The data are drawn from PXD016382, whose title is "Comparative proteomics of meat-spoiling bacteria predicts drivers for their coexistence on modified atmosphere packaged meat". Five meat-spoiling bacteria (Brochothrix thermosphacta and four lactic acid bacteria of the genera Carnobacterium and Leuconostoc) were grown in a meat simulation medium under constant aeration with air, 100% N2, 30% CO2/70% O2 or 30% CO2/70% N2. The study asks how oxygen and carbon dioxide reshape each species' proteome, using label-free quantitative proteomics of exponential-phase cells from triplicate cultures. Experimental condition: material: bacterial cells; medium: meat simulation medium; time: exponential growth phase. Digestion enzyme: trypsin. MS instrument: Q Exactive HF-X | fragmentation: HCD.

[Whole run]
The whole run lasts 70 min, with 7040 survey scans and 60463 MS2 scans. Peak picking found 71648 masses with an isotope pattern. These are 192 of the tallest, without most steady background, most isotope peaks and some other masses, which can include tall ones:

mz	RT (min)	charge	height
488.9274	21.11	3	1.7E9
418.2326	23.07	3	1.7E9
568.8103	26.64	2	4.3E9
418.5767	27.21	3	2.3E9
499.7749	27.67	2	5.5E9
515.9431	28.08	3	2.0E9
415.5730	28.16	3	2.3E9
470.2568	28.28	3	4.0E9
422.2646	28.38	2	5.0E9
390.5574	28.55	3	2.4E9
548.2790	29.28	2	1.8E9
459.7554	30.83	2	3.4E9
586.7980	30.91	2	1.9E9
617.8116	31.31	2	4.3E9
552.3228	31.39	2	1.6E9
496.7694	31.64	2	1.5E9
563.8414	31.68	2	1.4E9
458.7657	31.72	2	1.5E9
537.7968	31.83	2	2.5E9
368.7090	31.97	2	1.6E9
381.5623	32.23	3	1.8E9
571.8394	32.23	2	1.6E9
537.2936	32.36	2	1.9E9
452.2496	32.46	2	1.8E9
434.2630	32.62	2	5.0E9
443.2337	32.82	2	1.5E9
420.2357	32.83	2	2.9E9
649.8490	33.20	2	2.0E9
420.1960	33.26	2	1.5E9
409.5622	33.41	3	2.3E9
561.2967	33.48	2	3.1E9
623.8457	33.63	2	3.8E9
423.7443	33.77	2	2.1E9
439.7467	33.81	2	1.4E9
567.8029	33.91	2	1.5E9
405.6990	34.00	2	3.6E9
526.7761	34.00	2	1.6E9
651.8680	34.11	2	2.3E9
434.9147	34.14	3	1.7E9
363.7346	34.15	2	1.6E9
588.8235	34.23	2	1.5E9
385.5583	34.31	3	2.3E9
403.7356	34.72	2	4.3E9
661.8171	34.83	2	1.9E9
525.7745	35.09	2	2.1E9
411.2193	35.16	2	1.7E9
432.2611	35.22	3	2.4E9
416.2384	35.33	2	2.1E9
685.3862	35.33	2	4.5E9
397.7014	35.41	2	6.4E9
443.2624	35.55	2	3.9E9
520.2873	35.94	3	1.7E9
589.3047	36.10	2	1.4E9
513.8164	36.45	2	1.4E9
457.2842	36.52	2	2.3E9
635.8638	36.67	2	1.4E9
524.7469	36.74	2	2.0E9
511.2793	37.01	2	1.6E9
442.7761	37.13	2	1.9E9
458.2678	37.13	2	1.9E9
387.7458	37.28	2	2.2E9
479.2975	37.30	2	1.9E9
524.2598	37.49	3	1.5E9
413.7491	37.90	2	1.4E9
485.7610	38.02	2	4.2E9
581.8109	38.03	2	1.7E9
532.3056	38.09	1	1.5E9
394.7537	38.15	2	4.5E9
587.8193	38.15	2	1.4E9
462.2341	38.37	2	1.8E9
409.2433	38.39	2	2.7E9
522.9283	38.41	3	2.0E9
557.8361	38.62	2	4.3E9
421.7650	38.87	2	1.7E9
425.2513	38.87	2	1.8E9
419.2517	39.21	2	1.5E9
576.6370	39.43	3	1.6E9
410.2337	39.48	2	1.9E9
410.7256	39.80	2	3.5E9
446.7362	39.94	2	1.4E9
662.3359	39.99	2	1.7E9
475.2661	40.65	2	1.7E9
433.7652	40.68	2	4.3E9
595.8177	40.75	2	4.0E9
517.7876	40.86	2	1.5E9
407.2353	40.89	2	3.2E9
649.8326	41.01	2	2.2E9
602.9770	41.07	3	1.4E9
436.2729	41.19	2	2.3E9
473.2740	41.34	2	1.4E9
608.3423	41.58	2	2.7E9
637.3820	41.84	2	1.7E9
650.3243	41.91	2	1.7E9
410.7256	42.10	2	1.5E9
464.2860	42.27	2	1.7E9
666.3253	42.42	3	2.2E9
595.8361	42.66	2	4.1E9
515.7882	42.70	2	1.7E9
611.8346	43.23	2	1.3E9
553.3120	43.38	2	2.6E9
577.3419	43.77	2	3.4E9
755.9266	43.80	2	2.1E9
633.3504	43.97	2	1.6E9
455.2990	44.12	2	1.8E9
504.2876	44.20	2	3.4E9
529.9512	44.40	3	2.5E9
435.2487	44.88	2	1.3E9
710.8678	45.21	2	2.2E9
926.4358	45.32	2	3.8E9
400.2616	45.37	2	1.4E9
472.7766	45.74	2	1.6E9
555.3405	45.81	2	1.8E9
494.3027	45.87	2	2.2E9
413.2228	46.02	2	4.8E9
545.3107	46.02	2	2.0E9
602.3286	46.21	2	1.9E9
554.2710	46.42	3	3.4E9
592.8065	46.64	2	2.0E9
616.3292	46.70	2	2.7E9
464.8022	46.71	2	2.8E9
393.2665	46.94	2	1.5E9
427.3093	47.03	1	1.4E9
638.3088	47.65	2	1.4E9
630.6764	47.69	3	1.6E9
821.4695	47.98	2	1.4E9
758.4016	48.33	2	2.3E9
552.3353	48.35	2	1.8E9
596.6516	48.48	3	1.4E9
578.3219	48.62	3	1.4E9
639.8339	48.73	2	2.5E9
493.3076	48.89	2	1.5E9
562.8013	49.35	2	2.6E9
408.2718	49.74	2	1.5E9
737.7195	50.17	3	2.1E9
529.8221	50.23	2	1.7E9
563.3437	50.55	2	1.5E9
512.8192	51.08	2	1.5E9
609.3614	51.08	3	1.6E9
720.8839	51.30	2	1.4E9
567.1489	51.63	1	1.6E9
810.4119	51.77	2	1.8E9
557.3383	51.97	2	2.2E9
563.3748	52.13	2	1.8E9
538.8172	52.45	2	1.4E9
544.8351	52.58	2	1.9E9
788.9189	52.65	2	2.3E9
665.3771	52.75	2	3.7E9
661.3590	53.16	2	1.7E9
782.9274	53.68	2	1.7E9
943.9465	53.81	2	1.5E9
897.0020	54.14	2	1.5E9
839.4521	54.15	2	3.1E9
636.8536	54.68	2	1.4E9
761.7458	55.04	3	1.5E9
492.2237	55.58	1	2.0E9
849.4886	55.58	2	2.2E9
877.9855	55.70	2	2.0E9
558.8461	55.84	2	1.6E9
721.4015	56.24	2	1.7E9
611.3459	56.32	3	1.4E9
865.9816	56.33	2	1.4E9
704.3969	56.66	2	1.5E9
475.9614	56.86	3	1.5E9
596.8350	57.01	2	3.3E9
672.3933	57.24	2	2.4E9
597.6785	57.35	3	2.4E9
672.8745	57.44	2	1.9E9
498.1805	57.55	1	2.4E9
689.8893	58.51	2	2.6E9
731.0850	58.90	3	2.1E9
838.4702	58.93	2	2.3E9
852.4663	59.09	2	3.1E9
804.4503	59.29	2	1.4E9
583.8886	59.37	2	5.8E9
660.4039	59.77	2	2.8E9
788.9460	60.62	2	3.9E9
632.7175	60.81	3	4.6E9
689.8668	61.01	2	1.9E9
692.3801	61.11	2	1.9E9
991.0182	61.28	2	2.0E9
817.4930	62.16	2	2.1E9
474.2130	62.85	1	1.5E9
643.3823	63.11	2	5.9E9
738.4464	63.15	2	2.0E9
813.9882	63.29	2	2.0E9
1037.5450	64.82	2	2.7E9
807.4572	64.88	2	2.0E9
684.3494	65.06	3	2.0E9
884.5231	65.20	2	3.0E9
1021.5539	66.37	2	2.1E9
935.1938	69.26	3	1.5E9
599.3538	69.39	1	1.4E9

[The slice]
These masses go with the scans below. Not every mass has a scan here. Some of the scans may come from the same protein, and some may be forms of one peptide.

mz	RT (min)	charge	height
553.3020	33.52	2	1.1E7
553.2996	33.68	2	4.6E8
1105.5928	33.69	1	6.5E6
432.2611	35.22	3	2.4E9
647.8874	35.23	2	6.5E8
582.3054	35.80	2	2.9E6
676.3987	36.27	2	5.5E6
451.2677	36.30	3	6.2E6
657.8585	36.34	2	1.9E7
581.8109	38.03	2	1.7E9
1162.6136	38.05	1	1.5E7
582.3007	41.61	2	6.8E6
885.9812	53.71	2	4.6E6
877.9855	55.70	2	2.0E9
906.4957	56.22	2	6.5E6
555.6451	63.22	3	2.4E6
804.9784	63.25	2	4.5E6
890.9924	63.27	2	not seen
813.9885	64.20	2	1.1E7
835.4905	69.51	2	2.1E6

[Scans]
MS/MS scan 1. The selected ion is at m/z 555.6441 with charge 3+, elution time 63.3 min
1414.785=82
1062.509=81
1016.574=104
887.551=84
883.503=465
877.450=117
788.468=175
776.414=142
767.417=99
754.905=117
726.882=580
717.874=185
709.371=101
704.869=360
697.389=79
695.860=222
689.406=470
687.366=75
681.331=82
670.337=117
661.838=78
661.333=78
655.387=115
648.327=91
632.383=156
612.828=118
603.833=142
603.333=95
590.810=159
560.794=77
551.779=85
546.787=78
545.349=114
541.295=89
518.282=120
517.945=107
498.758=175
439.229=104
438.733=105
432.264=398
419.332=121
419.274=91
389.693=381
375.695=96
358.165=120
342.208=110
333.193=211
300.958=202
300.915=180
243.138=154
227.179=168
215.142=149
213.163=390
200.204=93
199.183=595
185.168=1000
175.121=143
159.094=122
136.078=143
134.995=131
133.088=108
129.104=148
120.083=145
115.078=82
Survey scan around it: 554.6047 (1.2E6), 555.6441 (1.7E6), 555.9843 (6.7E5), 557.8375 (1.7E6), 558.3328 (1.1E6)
Proposed peptides:
  LVLDGIEVVGSLVGTR plus a calcium ion in place of two protons (+37.947 Da), site not determined (90%)
Annotation:
  175.121 y1
  333.193 y3
  432.264 y4
  545.349 y5
  632.383 y6
  689.406 y7
  788.468 y8
  887.551 y9
  612.828 y12++
  670.337 y13++
  726.882 y14++
  776.414 y15++
  517.945 y15+++
  213.163 b2
  877.450 b8
  661.333 y13-H2O++
  717.874 y14-H2O++
  767.417 y15-H2O++
  185.168 a2
  518.282 y15+++ M+1
  661.838 y13-H2O++ M+1

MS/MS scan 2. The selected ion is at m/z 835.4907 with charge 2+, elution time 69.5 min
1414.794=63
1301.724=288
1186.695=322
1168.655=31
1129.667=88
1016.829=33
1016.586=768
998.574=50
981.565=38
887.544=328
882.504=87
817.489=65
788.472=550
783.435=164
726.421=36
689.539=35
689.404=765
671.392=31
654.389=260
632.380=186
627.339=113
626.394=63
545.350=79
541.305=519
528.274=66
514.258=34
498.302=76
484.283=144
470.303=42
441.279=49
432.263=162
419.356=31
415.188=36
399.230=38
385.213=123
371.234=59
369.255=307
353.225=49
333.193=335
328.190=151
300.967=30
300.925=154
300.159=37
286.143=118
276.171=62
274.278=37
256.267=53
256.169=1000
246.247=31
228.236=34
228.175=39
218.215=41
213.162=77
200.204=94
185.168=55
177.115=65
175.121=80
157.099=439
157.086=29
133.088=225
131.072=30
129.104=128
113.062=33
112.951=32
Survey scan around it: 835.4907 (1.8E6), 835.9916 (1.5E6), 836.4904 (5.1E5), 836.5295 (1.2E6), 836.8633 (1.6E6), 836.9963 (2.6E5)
Against scan 1, this peptide measures about 5.06 Da heavier. Shared peaks include scan 1's y1, y3, y4, y5, y6, y7, y8 and y9. Moved by the same mass: that scan's b8 to 882.504.
Proposed peptides:
  [+43.0058]-LVLDGIEVVGSLVGTR (90%)
Annotation:
  175.121 y1
  276.171 y2
  333.193 y3
  432.263 y4
  545.350 y5
  632.380 y6
  689.404 y7
  788.472 y8
  887.544 y9
  1016.586 y10
  1129.667 y11
  1186.695 y12
  1301.724 y13
  157.099 b1
  256.169 b2
  369.255 b3
  484.283 b4
  541.305 b5
  654.389 b6
  783.435 b7
  882.504 b8
  671.392 y7-H2O
  998.574 y10-H2O
  129.104 a1
  228.175 a2
  626.394 a6
  185.168 internal VL-CO
  213.162 internal VL
  286.143 internal LDG
  300.159 internal GIE
  328.190 internal VLD
  371.234 internal LVGT
  385.213 internal VLDG
  399.230 internal LDGI
  415.188 internal DGIE
  441.279 internal IEVV

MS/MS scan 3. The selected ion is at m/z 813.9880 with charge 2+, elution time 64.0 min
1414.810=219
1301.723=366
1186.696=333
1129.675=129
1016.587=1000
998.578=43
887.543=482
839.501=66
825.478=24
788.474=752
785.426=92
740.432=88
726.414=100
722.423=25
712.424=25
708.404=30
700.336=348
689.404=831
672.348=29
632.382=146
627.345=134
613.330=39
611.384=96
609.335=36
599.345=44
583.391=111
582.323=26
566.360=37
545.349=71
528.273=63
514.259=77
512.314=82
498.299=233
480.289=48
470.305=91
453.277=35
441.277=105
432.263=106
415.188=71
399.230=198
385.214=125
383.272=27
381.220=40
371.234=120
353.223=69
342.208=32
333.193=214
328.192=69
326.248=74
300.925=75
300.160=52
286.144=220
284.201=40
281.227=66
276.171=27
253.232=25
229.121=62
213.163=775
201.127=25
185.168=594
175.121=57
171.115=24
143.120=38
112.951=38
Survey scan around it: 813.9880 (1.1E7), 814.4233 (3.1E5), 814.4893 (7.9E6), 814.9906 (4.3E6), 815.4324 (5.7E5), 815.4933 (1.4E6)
Compared with scan 1, this peptide measures about 37.95 Da lighter. Shared peaks include that scan's y1, y3, y4, y5, y6, y7, y8 and y9. Moved by the same mass: scan 1's b8 to 839.501.
Proposed peptides:
  LVLDGIEVVGSLVGTR (99%)
Annotation:
  175.121 y1
  276.171 y2
  333.193 y3
  432.263 y4
  545.349 y5
  632.382 y6
  689.404 y7
  788.474 y8
  887.543 y9
  1016.587 y10
  1129.675 y11
  1186.696 y12
  1301.723 y13
  1414.810 y14
  213.163 b2
  326.248 b3
  441.277 b4
  498.299 b5
  611.384 b6
  740.432 b7
  839.501 b8
  998.578 y10-H2O
  480.289 b5-H2O
  722.423 b7-H2O
  185.168 a2
  470.305 a5
  583.391 a6
  143.120 internal GI-CO
  171.115 internal GI
  201.127 internal SL
  229.121 internal LD
  286.144 internal LDG
  300.160 internal GIE
  328.192 internal VLD
  342.208 internal IEV
  371.234 internal LVGT
  385.214 internal VLDG
  399.230 internal LDGI
  415.188 internal DGIE

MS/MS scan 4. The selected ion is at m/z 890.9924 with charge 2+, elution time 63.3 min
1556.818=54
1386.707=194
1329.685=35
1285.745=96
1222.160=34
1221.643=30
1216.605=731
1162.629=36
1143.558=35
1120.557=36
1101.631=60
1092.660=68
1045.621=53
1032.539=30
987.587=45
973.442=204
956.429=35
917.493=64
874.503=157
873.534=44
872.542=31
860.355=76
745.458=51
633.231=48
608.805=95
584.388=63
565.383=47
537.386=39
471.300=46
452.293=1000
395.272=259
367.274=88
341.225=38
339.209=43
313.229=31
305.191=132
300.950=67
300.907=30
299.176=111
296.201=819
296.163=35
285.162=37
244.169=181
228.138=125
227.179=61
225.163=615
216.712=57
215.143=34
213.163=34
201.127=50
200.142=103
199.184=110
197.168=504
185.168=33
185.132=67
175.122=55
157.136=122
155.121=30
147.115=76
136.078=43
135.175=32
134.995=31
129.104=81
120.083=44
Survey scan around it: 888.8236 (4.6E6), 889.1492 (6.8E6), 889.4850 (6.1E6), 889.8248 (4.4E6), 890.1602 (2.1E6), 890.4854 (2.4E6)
Proposed peptides:
  [+26.0157]-VVAVGLPSDSMDLNIPK (90%)
Annotation:
  147.115 y1
  244.169 y2
  471.300 y4
  584.388 y5
  917.493 y8
  1216.605 y11
  608.805 y11++
  1329.685 y12
  1386.707 y13
  1556.818 y15
  225.163 b2
  296.201 b3
  395.272 b4
  452.293 b5
  565.383 b6
  129.104 y1-H2O
  197.168 a2
  367.274 a4
  537.386 a6
  200.142 internal LN-CO
  228.138 internal LN
  341.225 internal LNI
  633.231 internal PSDSMD

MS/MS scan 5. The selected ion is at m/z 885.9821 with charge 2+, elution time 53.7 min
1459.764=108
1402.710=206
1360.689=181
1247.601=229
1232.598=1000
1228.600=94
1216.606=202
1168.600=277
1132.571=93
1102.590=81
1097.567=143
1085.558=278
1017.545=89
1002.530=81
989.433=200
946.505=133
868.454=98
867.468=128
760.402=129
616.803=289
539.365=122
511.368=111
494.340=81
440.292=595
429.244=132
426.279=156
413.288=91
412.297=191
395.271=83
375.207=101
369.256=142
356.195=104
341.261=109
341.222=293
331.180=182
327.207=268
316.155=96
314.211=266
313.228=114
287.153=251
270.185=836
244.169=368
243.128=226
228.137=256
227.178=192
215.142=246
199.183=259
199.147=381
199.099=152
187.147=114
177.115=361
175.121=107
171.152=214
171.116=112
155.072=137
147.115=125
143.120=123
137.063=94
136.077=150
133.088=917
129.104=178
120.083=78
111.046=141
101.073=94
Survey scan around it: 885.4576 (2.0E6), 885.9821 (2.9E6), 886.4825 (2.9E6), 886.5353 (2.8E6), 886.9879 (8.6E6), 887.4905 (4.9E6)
Proposed peptides:
  VVAVGLPSDSM[+15.9949]DLNIPK (90%)
Annotation:
  147.115 y1
  244.169 y2
  1232.598 y11
  616.803 y11++
  1402.710 y13
  199.147 b2
  270.185 b3
  369.256 b4
  426.279 b5
  539.365 b6
  129.104 y1-H2O
  1168.600 y11-CH4SO
  171.152 a2
  341.261 a4
  511.368 a6
  228.137 internal AVG
  327.207 internal VAVG
  341.222 internal LNI

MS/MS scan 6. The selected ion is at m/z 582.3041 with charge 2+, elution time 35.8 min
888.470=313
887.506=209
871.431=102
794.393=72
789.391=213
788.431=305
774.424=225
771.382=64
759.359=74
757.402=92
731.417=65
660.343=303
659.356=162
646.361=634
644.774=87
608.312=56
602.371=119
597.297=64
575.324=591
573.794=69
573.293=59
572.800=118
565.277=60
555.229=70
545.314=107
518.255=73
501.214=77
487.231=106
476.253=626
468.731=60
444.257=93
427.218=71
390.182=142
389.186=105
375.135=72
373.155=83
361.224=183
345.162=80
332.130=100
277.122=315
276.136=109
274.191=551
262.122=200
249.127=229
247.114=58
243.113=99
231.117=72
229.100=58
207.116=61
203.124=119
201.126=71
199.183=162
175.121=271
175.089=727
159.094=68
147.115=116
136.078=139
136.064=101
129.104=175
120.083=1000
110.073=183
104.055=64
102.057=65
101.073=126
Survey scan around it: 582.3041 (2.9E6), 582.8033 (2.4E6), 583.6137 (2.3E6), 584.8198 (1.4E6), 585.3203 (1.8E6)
Proposed peptides:
  GAFNQAVN[+0.9840]SVR (99%)
Annotation:
  175.121 y1
  274.191 y2
  361.224 y3
  476.253 y4
  575.324 y5
  646.361 y6
  774.424 y7
  888.470 y8
  276.136 b3
  390.182 b4
  757.402 y7-NH3
  871.431 y8-NH3
  373.155 b4-NH3
  501.214 b5-NH3
  101.073 a2
  573.293 parent-H2O++
  573.794 parent-NH3++
  243.113 internal NQ
  262.122 internal FN
  120.083 imm F

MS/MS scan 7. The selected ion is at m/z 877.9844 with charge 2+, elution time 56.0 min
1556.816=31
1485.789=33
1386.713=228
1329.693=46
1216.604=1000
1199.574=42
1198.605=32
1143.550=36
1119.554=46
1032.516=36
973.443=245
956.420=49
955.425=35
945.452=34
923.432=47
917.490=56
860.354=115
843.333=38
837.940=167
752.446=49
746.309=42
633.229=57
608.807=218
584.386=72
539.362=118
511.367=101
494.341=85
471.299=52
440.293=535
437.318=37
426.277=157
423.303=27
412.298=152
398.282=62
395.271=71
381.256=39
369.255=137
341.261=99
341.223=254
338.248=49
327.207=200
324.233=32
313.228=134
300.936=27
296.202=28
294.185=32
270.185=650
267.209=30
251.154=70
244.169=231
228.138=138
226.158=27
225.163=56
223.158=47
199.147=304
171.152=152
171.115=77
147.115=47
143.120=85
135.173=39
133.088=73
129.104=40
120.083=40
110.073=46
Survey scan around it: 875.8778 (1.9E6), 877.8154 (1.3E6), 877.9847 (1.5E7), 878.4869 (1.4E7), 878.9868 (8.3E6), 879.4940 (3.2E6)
Against scan 5, the neutral mass is about 16.00 Da lighter. The peaks in common include that scan's b2, b3, b4, b5, b6, y1 and y2. Shifted by that mass, divided by the ion's charge: scan 5's y11 to 1216.604, y11++ to 608.807, y13 to 1386.713.
Proposed peptides:
  VVAVGLPSDSMDLNIPK (99%)
Annotation:
  147.115 y1
  244.169 y2
  471.299 y4
  584.386 y5
  917.490 y8
  1032.516 y9
  1119.554 y10
  1216.604 y11
  608.807 y11++
  1329.693 y12
  1386.713 y13
  1485.789 y14
  1556.816 y15
  199.147 b2
  270.185 b3
  369.255 b4
  426.277 b5
  539.362 b6
  129.104 y1-H2O
  226.158 y2-H2O
  1198.605 y11-H2O
  1199.574 y11-NH3
  171.152 a2
  341.261 a4
  398.282 a5
  511.367 a6
  143.120 internal VA-CO
  171.115 internal VA
  228.138 internal LN
  327.207 internal VAVG
  341.223 internal LNI
  633.229 internal PSDSMD

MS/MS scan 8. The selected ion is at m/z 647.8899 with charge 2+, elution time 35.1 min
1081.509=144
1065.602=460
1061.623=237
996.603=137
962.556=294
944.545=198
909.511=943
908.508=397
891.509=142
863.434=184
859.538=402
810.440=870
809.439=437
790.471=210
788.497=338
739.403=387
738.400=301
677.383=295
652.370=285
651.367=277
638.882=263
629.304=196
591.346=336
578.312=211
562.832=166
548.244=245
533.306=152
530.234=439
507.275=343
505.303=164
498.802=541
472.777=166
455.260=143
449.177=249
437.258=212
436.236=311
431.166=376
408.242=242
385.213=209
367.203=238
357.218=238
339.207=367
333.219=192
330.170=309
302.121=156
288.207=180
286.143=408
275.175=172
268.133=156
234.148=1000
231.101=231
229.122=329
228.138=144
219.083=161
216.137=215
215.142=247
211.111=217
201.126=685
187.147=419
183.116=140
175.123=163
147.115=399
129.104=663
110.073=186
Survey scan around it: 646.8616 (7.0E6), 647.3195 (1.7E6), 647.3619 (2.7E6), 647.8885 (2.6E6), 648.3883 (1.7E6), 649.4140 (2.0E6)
Proposed peptides:
  LGGAHAAVITAVSK (99%)
Annotation:
  147.115 y1
  234.148 y2
  333.219 y3
  505.303 y5
  788.497 y8
  859.538 y9
  996.603 y10
  498.802 y10++
  562.832 y12++
  591.346 y13++
  228.138 b3
  436.236 b5
  507.275 b6
  578.312 b7
  677.383 b8
  790.471 b9
  891.509 b10
  962.556 b11
  1061.623 b12
  129.104 y1-H2O
  216.137 y2-H2O
  437.258 b10-H2O++
  944.545 b11-H2O
  472.777 b11-H2O++
  408.242 a5
  638.882 parent-H2O++
  110.073 imm H

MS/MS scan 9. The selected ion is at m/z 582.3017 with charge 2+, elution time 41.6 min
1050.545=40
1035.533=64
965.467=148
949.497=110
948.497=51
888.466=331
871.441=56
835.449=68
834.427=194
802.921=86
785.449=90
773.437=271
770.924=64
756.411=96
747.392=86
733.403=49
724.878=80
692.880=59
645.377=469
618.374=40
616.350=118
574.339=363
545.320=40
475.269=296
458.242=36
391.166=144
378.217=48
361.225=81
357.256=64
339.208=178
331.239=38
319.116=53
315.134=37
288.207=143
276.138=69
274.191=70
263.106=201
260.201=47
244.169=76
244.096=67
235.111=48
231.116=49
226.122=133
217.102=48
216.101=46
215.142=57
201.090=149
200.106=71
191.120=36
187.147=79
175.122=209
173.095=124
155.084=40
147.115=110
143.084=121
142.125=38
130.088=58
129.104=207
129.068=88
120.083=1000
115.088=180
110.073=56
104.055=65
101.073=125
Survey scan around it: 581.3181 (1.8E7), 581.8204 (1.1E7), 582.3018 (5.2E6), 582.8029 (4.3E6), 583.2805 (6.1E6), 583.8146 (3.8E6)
The same precursor as scan 6, but 6 min later. A modification may sit on another residue here, which would move the fragments between the two sites. Recurring here: that scan's b3, y1, y2, y3 and y8.
Proposed peptides:
  GAFN[+0.9840]QAVNSVR (99%)
Annotation:
  175.122 y1
  274.191 y2
  361.225 y3
  475.269 y4
  574.339 y5
  645.377 y6
  773.437 y7
  888.466 y8
  1035.533 y9
  129.068 b2
  276.138 b3
  391.166 b4
  458.242 y4-NH3
  756.411 y7-NH3
  378.217 y7-H2O++
  871.441 y8-NH3
  101.073 a2
  200.106 internal QA
  216.101 internal N[+0.9840]Q-CO
  235.111 internal FN[+0.9840]-CO
  244.096 internal N[+0.9840]Q
  263.106 internal FN[+0.9840]
  315.134 internal N[+0.9840]QA
  120.083 imm F

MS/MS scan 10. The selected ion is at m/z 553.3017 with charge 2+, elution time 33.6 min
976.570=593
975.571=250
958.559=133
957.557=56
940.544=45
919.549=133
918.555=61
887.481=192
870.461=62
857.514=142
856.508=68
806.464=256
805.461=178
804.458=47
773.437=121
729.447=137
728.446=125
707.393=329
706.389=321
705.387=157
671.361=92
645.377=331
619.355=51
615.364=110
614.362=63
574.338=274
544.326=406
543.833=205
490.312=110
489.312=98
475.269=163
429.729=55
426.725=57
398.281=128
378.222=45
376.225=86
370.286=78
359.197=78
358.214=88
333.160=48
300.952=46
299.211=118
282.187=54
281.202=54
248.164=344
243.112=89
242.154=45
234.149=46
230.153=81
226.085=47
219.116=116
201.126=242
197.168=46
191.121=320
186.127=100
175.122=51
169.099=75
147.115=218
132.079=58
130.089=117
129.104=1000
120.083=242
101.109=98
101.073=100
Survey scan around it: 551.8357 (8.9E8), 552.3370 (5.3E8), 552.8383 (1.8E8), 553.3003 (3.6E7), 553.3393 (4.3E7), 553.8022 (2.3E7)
Relative to scan 9, this peptide measures about 58.00 Da lighter. Recurring here: scan 9's y1, y4, y5, y6 and y7. Moved by the same mass: scan 9's b4 to 333.160 (b3 here).
Proposed peptides:
  AFNQAVNSVR (99%)
Annotation:
  175.122 y1
  475.269 y4
  574.338 y5
  645.377 y6
  773.437 y7
  887.481 y8
  219.116 b2
  333.160 b3
  870.461 y8-NH3
  191.121 a2
  101.073 imm Q
  120.083 imm F

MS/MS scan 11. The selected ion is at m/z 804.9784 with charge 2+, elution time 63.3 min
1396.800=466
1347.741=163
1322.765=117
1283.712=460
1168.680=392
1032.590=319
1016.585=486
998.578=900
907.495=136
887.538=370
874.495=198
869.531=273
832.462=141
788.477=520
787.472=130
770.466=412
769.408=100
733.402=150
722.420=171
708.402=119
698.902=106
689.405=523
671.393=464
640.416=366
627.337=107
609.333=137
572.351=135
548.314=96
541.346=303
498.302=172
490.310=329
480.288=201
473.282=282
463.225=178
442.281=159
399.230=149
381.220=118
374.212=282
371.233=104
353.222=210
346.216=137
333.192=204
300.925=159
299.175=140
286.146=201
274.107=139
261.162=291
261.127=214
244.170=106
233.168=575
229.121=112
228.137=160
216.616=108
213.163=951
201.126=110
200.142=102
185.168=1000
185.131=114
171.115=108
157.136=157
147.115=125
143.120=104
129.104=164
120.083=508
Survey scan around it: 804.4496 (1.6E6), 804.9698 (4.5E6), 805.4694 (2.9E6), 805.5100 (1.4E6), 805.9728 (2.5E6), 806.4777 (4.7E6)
Proposed peptides: not identified

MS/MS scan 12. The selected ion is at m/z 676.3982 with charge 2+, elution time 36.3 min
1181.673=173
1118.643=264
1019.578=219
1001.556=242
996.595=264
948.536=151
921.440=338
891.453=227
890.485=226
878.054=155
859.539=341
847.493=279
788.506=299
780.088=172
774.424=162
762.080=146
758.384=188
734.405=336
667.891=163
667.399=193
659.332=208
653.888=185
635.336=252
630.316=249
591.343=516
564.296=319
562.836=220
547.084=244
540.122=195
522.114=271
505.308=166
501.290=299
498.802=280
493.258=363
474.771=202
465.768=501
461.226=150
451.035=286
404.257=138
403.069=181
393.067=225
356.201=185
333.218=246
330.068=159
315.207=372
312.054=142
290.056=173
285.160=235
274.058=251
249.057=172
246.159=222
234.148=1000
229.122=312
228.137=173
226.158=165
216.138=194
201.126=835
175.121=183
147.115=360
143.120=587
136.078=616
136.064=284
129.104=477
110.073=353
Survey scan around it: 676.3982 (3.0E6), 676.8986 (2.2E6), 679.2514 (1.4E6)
Against scan 8, this peptide measures about 57.02 Da heavier. The peaks in common include that scan's y3, y5, y8, y9, y10, y10++, y12++ and y13++. Moved by the same mass: scan 8's b3 to 285.160, b5 to 493.258, b6 to 564.296, b7 to 635.336, b8 to 734.405.
Proposed peptides:
  [+57.0215]-LGGAHAAVITAVSK (85%)
  another sequence or form (15%)
Annotation:
  147.115 y1
  234.148 y2
  333.218 y3
  404.257 y4
  505.308 y5
  788.506 y8
  859.539 y9
  996.595 y10
  498.802 y10++
  562.836 y12++
  1181.673 y13
  591.343 y13++
  228.137 b2
  285.160 b3
  356.201 b4
  493.258 b5
  564.296 b6
  635.336 b7
  734.405 b8
  847.493 b9
  948.536 b10
  474.771 b10++
  1019.578 b11
  1118.643 b12
  129.104 y1-H2O
  216.138 y2-H2O
  315.207 y3-H2O
  465.768 b10-H2O++
  1001.556 b11-H2O
  501.290 b11-H2O++
  143.120 a1
  667.399 parent-H2O++
  667.891 parent-NH3++
  110.073 imm H

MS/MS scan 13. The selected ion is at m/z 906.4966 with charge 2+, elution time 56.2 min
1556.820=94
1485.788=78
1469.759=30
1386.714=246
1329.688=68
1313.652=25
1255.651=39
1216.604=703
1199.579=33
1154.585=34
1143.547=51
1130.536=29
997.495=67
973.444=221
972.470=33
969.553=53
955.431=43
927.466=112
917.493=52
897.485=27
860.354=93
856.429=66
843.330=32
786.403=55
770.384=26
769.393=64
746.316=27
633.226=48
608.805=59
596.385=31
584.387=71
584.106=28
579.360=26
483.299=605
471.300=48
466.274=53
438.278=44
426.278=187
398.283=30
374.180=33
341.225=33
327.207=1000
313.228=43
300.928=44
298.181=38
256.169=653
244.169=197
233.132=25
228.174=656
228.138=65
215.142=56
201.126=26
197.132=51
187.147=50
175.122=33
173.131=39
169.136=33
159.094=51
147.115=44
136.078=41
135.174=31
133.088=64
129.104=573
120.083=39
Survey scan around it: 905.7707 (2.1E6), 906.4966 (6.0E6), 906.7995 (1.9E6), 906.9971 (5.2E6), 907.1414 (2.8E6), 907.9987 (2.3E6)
Against scan 7, the neutral mass is about 57.02 Da heavier. Recurring here: scan 7's y5, y8, y11, y11++, y12, y13, y14 and y15. Moved by the same mass: scan 7's b2 to 256.169, b3 to 327.207, b4 to 426.278, b5 to 483.299, b6 to 596.385.
Proposed peptides:
  [+57.0215]-VVAVGLPSDSMDLNIPK (70%)
  another sequence or form (30%)
Annotation:
  147.115 y1
  244.169 y2
  471.300 y4
  584.387 y5
  917.493 y8
  1216.604 y11
  608.805 y11++
  1329.688 y12
  1386.714 y13
  1485.788 y14
  1556.820 y15
  256.169 b2
  327.207 b3
  426.278 b4
  483.299 b5
  596.385 b6
  1199.579 y11-NH3
  129.104 a1
  228.174 a2
  398.283 a4
  897.485 parent-H2O++
  228.138 internal LN
  298.181 internal LPS
  341.225 internal LNI
  438.278 internal LNIP
  633.226 internal PSDSMD

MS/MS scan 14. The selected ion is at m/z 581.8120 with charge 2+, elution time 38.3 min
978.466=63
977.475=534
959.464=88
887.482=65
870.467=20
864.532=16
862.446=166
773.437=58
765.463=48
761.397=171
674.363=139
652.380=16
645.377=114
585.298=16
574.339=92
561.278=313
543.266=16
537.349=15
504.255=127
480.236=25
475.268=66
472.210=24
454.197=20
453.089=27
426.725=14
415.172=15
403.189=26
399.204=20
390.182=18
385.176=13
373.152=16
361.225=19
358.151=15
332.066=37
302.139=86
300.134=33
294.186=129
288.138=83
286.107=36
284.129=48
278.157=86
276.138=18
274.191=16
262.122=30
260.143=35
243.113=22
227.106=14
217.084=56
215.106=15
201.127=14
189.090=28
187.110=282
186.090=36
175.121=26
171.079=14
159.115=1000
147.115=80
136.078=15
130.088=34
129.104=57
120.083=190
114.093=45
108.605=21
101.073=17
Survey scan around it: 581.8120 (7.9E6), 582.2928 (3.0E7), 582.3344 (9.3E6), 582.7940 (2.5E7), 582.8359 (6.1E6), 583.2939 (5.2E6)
Against scan 9, the neutral mass is about 0.98 Da lighter. The peaks in common include scan 9's b3, y1, y2, y3, y4, y5, y6 and y7. Shifted by that mass: that scan's b4 to 390.182, y8 to 887.482.
Proposed peptides:
  GAFNQAVNSVR (90%)
Annotation:
  175.121 y1
  274.191 y2
  361.225 y3
  475.268 y4
  574.339 y5
  645.377 y6
  773.437 y7
  887.482 y8
  276.138 b3
  390.182 b4
  373.152 b4-NH3
  101.073 a2
  120.083 imm F
Another precursor seems to contribute: SVDTSLGPEMK, 2+, precursor 582.29. Ions: y1 147.115, b2 187.110, y2 278.157, b3 302.139, b4 403.189, y4 504.255, y5 561.278, y6 674.363, y7 761.397, y8 862.446, y9 977.475

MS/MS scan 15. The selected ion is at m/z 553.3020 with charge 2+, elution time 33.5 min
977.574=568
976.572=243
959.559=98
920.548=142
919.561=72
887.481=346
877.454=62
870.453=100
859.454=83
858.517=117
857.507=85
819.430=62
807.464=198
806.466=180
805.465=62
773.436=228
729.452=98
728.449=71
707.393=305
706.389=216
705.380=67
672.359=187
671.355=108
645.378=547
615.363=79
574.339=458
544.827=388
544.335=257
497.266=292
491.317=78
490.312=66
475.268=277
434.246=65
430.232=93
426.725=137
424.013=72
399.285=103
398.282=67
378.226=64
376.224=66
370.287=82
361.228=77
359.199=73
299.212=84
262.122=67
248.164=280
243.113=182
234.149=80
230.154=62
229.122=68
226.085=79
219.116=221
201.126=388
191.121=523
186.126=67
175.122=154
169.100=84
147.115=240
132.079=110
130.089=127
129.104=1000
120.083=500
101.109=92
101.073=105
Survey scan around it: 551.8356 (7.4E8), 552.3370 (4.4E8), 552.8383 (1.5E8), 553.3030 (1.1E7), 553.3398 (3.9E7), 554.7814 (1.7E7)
Same precursor as scan 10 and at about the same time. The peaks in common include scan 10's b2, y1, y4, y5, y6, y7 and y8.
Proposed peptides:
  AFNQAVNSVR (99%)
Annotation:
  175.122 y1
  361.228 y3
  475.268 y4
  574.339 y5
  645.378 y6
  773.436 y7
  887.481 y8
  219.116 b2
  870.453 y8-NH3
  191.121 a2
  101.073 imm Q
  120.083 imm F

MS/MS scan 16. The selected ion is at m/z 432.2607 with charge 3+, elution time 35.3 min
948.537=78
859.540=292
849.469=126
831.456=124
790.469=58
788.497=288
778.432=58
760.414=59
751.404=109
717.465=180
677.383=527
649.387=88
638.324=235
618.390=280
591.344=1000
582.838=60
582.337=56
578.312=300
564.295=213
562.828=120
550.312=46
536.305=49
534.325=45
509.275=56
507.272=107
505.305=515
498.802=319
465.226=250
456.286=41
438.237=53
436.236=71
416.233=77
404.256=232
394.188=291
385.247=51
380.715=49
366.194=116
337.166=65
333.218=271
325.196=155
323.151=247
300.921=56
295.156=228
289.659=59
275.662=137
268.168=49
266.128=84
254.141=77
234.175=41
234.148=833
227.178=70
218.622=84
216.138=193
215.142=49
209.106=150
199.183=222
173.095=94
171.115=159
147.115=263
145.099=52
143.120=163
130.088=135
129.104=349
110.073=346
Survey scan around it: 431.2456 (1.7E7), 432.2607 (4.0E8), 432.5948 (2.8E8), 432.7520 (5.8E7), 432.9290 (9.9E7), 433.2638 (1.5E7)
The same neutral mass as scan 8, at another charge and at about the same time. Shared peaks include that scan's y2, y3, y5, y8, y9, y10++, y12++ and y13++.
Proposed peptides:
  LGGAHAAVITAVSK (99%)
Annotation:
  147.115 y1
  234.148 y2
  333.218 y3
  404.256 y4
  505.305 y5
  618.390 y6
  717.465 y7
  788.497 y8
  859.540 y9
  498.802 y10++
  534.325 y11++
  562.828 y12++
  591.344 y13++
  171.115 b2
  436.236 b5
  218.622 b5++
  507.272 b6
  254.141 b6++
  578.312 b7
  289.659 b7++
  677.383 b8
  790.469 b9
  129.104 y1-H2O
  130.088 y1-NH3
  216.138 y2-H2O
  582.337 y13-H2O++
  143.120 a2
  550.312 a7
  649.387 a8
  145.099 internal TA-CO
  173.095 internal TA
  209.106 internal AH
  215.142 internal IT
  266.128 internal GAH
  323.151 internal GGAH
  337.166 internal GAHA
  385.247 internal AVIT
  110.073 imm H
  582.838 y13-H2O++ M+1

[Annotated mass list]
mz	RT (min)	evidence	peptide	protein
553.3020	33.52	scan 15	AFNQAVNSVR	adhP
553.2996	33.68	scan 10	AFNQAVNSVR	adhP
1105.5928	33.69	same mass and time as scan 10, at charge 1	AFNQAVNSVR	adhP
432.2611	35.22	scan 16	LGGAHAAVITAVSK	adhP
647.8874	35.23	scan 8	LGGAHAAVITAVSK	adhP
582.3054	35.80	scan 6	GAFNQAVN[+0.9840]SVR	adhP
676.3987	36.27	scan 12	[+57.0215]-LGGAHAAVITAVSK	adhP
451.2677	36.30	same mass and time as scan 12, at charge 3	[+57.0215]-LGGAHAAVITAVSK	adhP
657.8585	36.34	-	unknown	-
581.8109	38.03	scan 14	GAFNQAVNSVR	adhP
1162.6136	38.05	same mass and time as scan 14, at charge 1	GAFNQAVNSVR	adhP
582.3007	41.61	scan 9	GAFN[+0.9840]QAVNSVR	adhP
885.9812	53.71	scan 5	VVAVGLPSDSM[+15.9949]DLNIPK	adhP
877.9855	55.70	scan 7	VVAVGLPSDSMDLNIPK	adhP
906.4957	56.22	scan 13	[+57.0215]-VVAVGLPSDSMDLNIPK (uncertain)	adhP, if the peptide is right
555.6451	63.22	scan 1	LVLDGIEVVGSLVGTR plus a calcium ion in place of two protons (+37.947 Da), site not determined	adhP
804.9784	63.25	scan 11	unknown	-
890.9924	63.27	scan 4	[+26.0157]-VVAVGLPSDSMDLNIPK	adhP
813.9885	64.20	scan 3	LVLDGIEVVGSLVGTR	adhP
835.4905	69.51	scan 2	[+43.0058]-LVLDGIEVVGSLVGTR	adhP

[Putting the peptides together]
- Scans 1, 2, 3, 4, 5, 6, 7, 8, 9, 10, 12, 14, 15 and 16: 5 peptides of Alcohol dehydrogenase (adhP, A0A2X0PXZ1). These scans cover residues 228-252 and 257-289 of its 338 residues. Scan 13 may belong here too.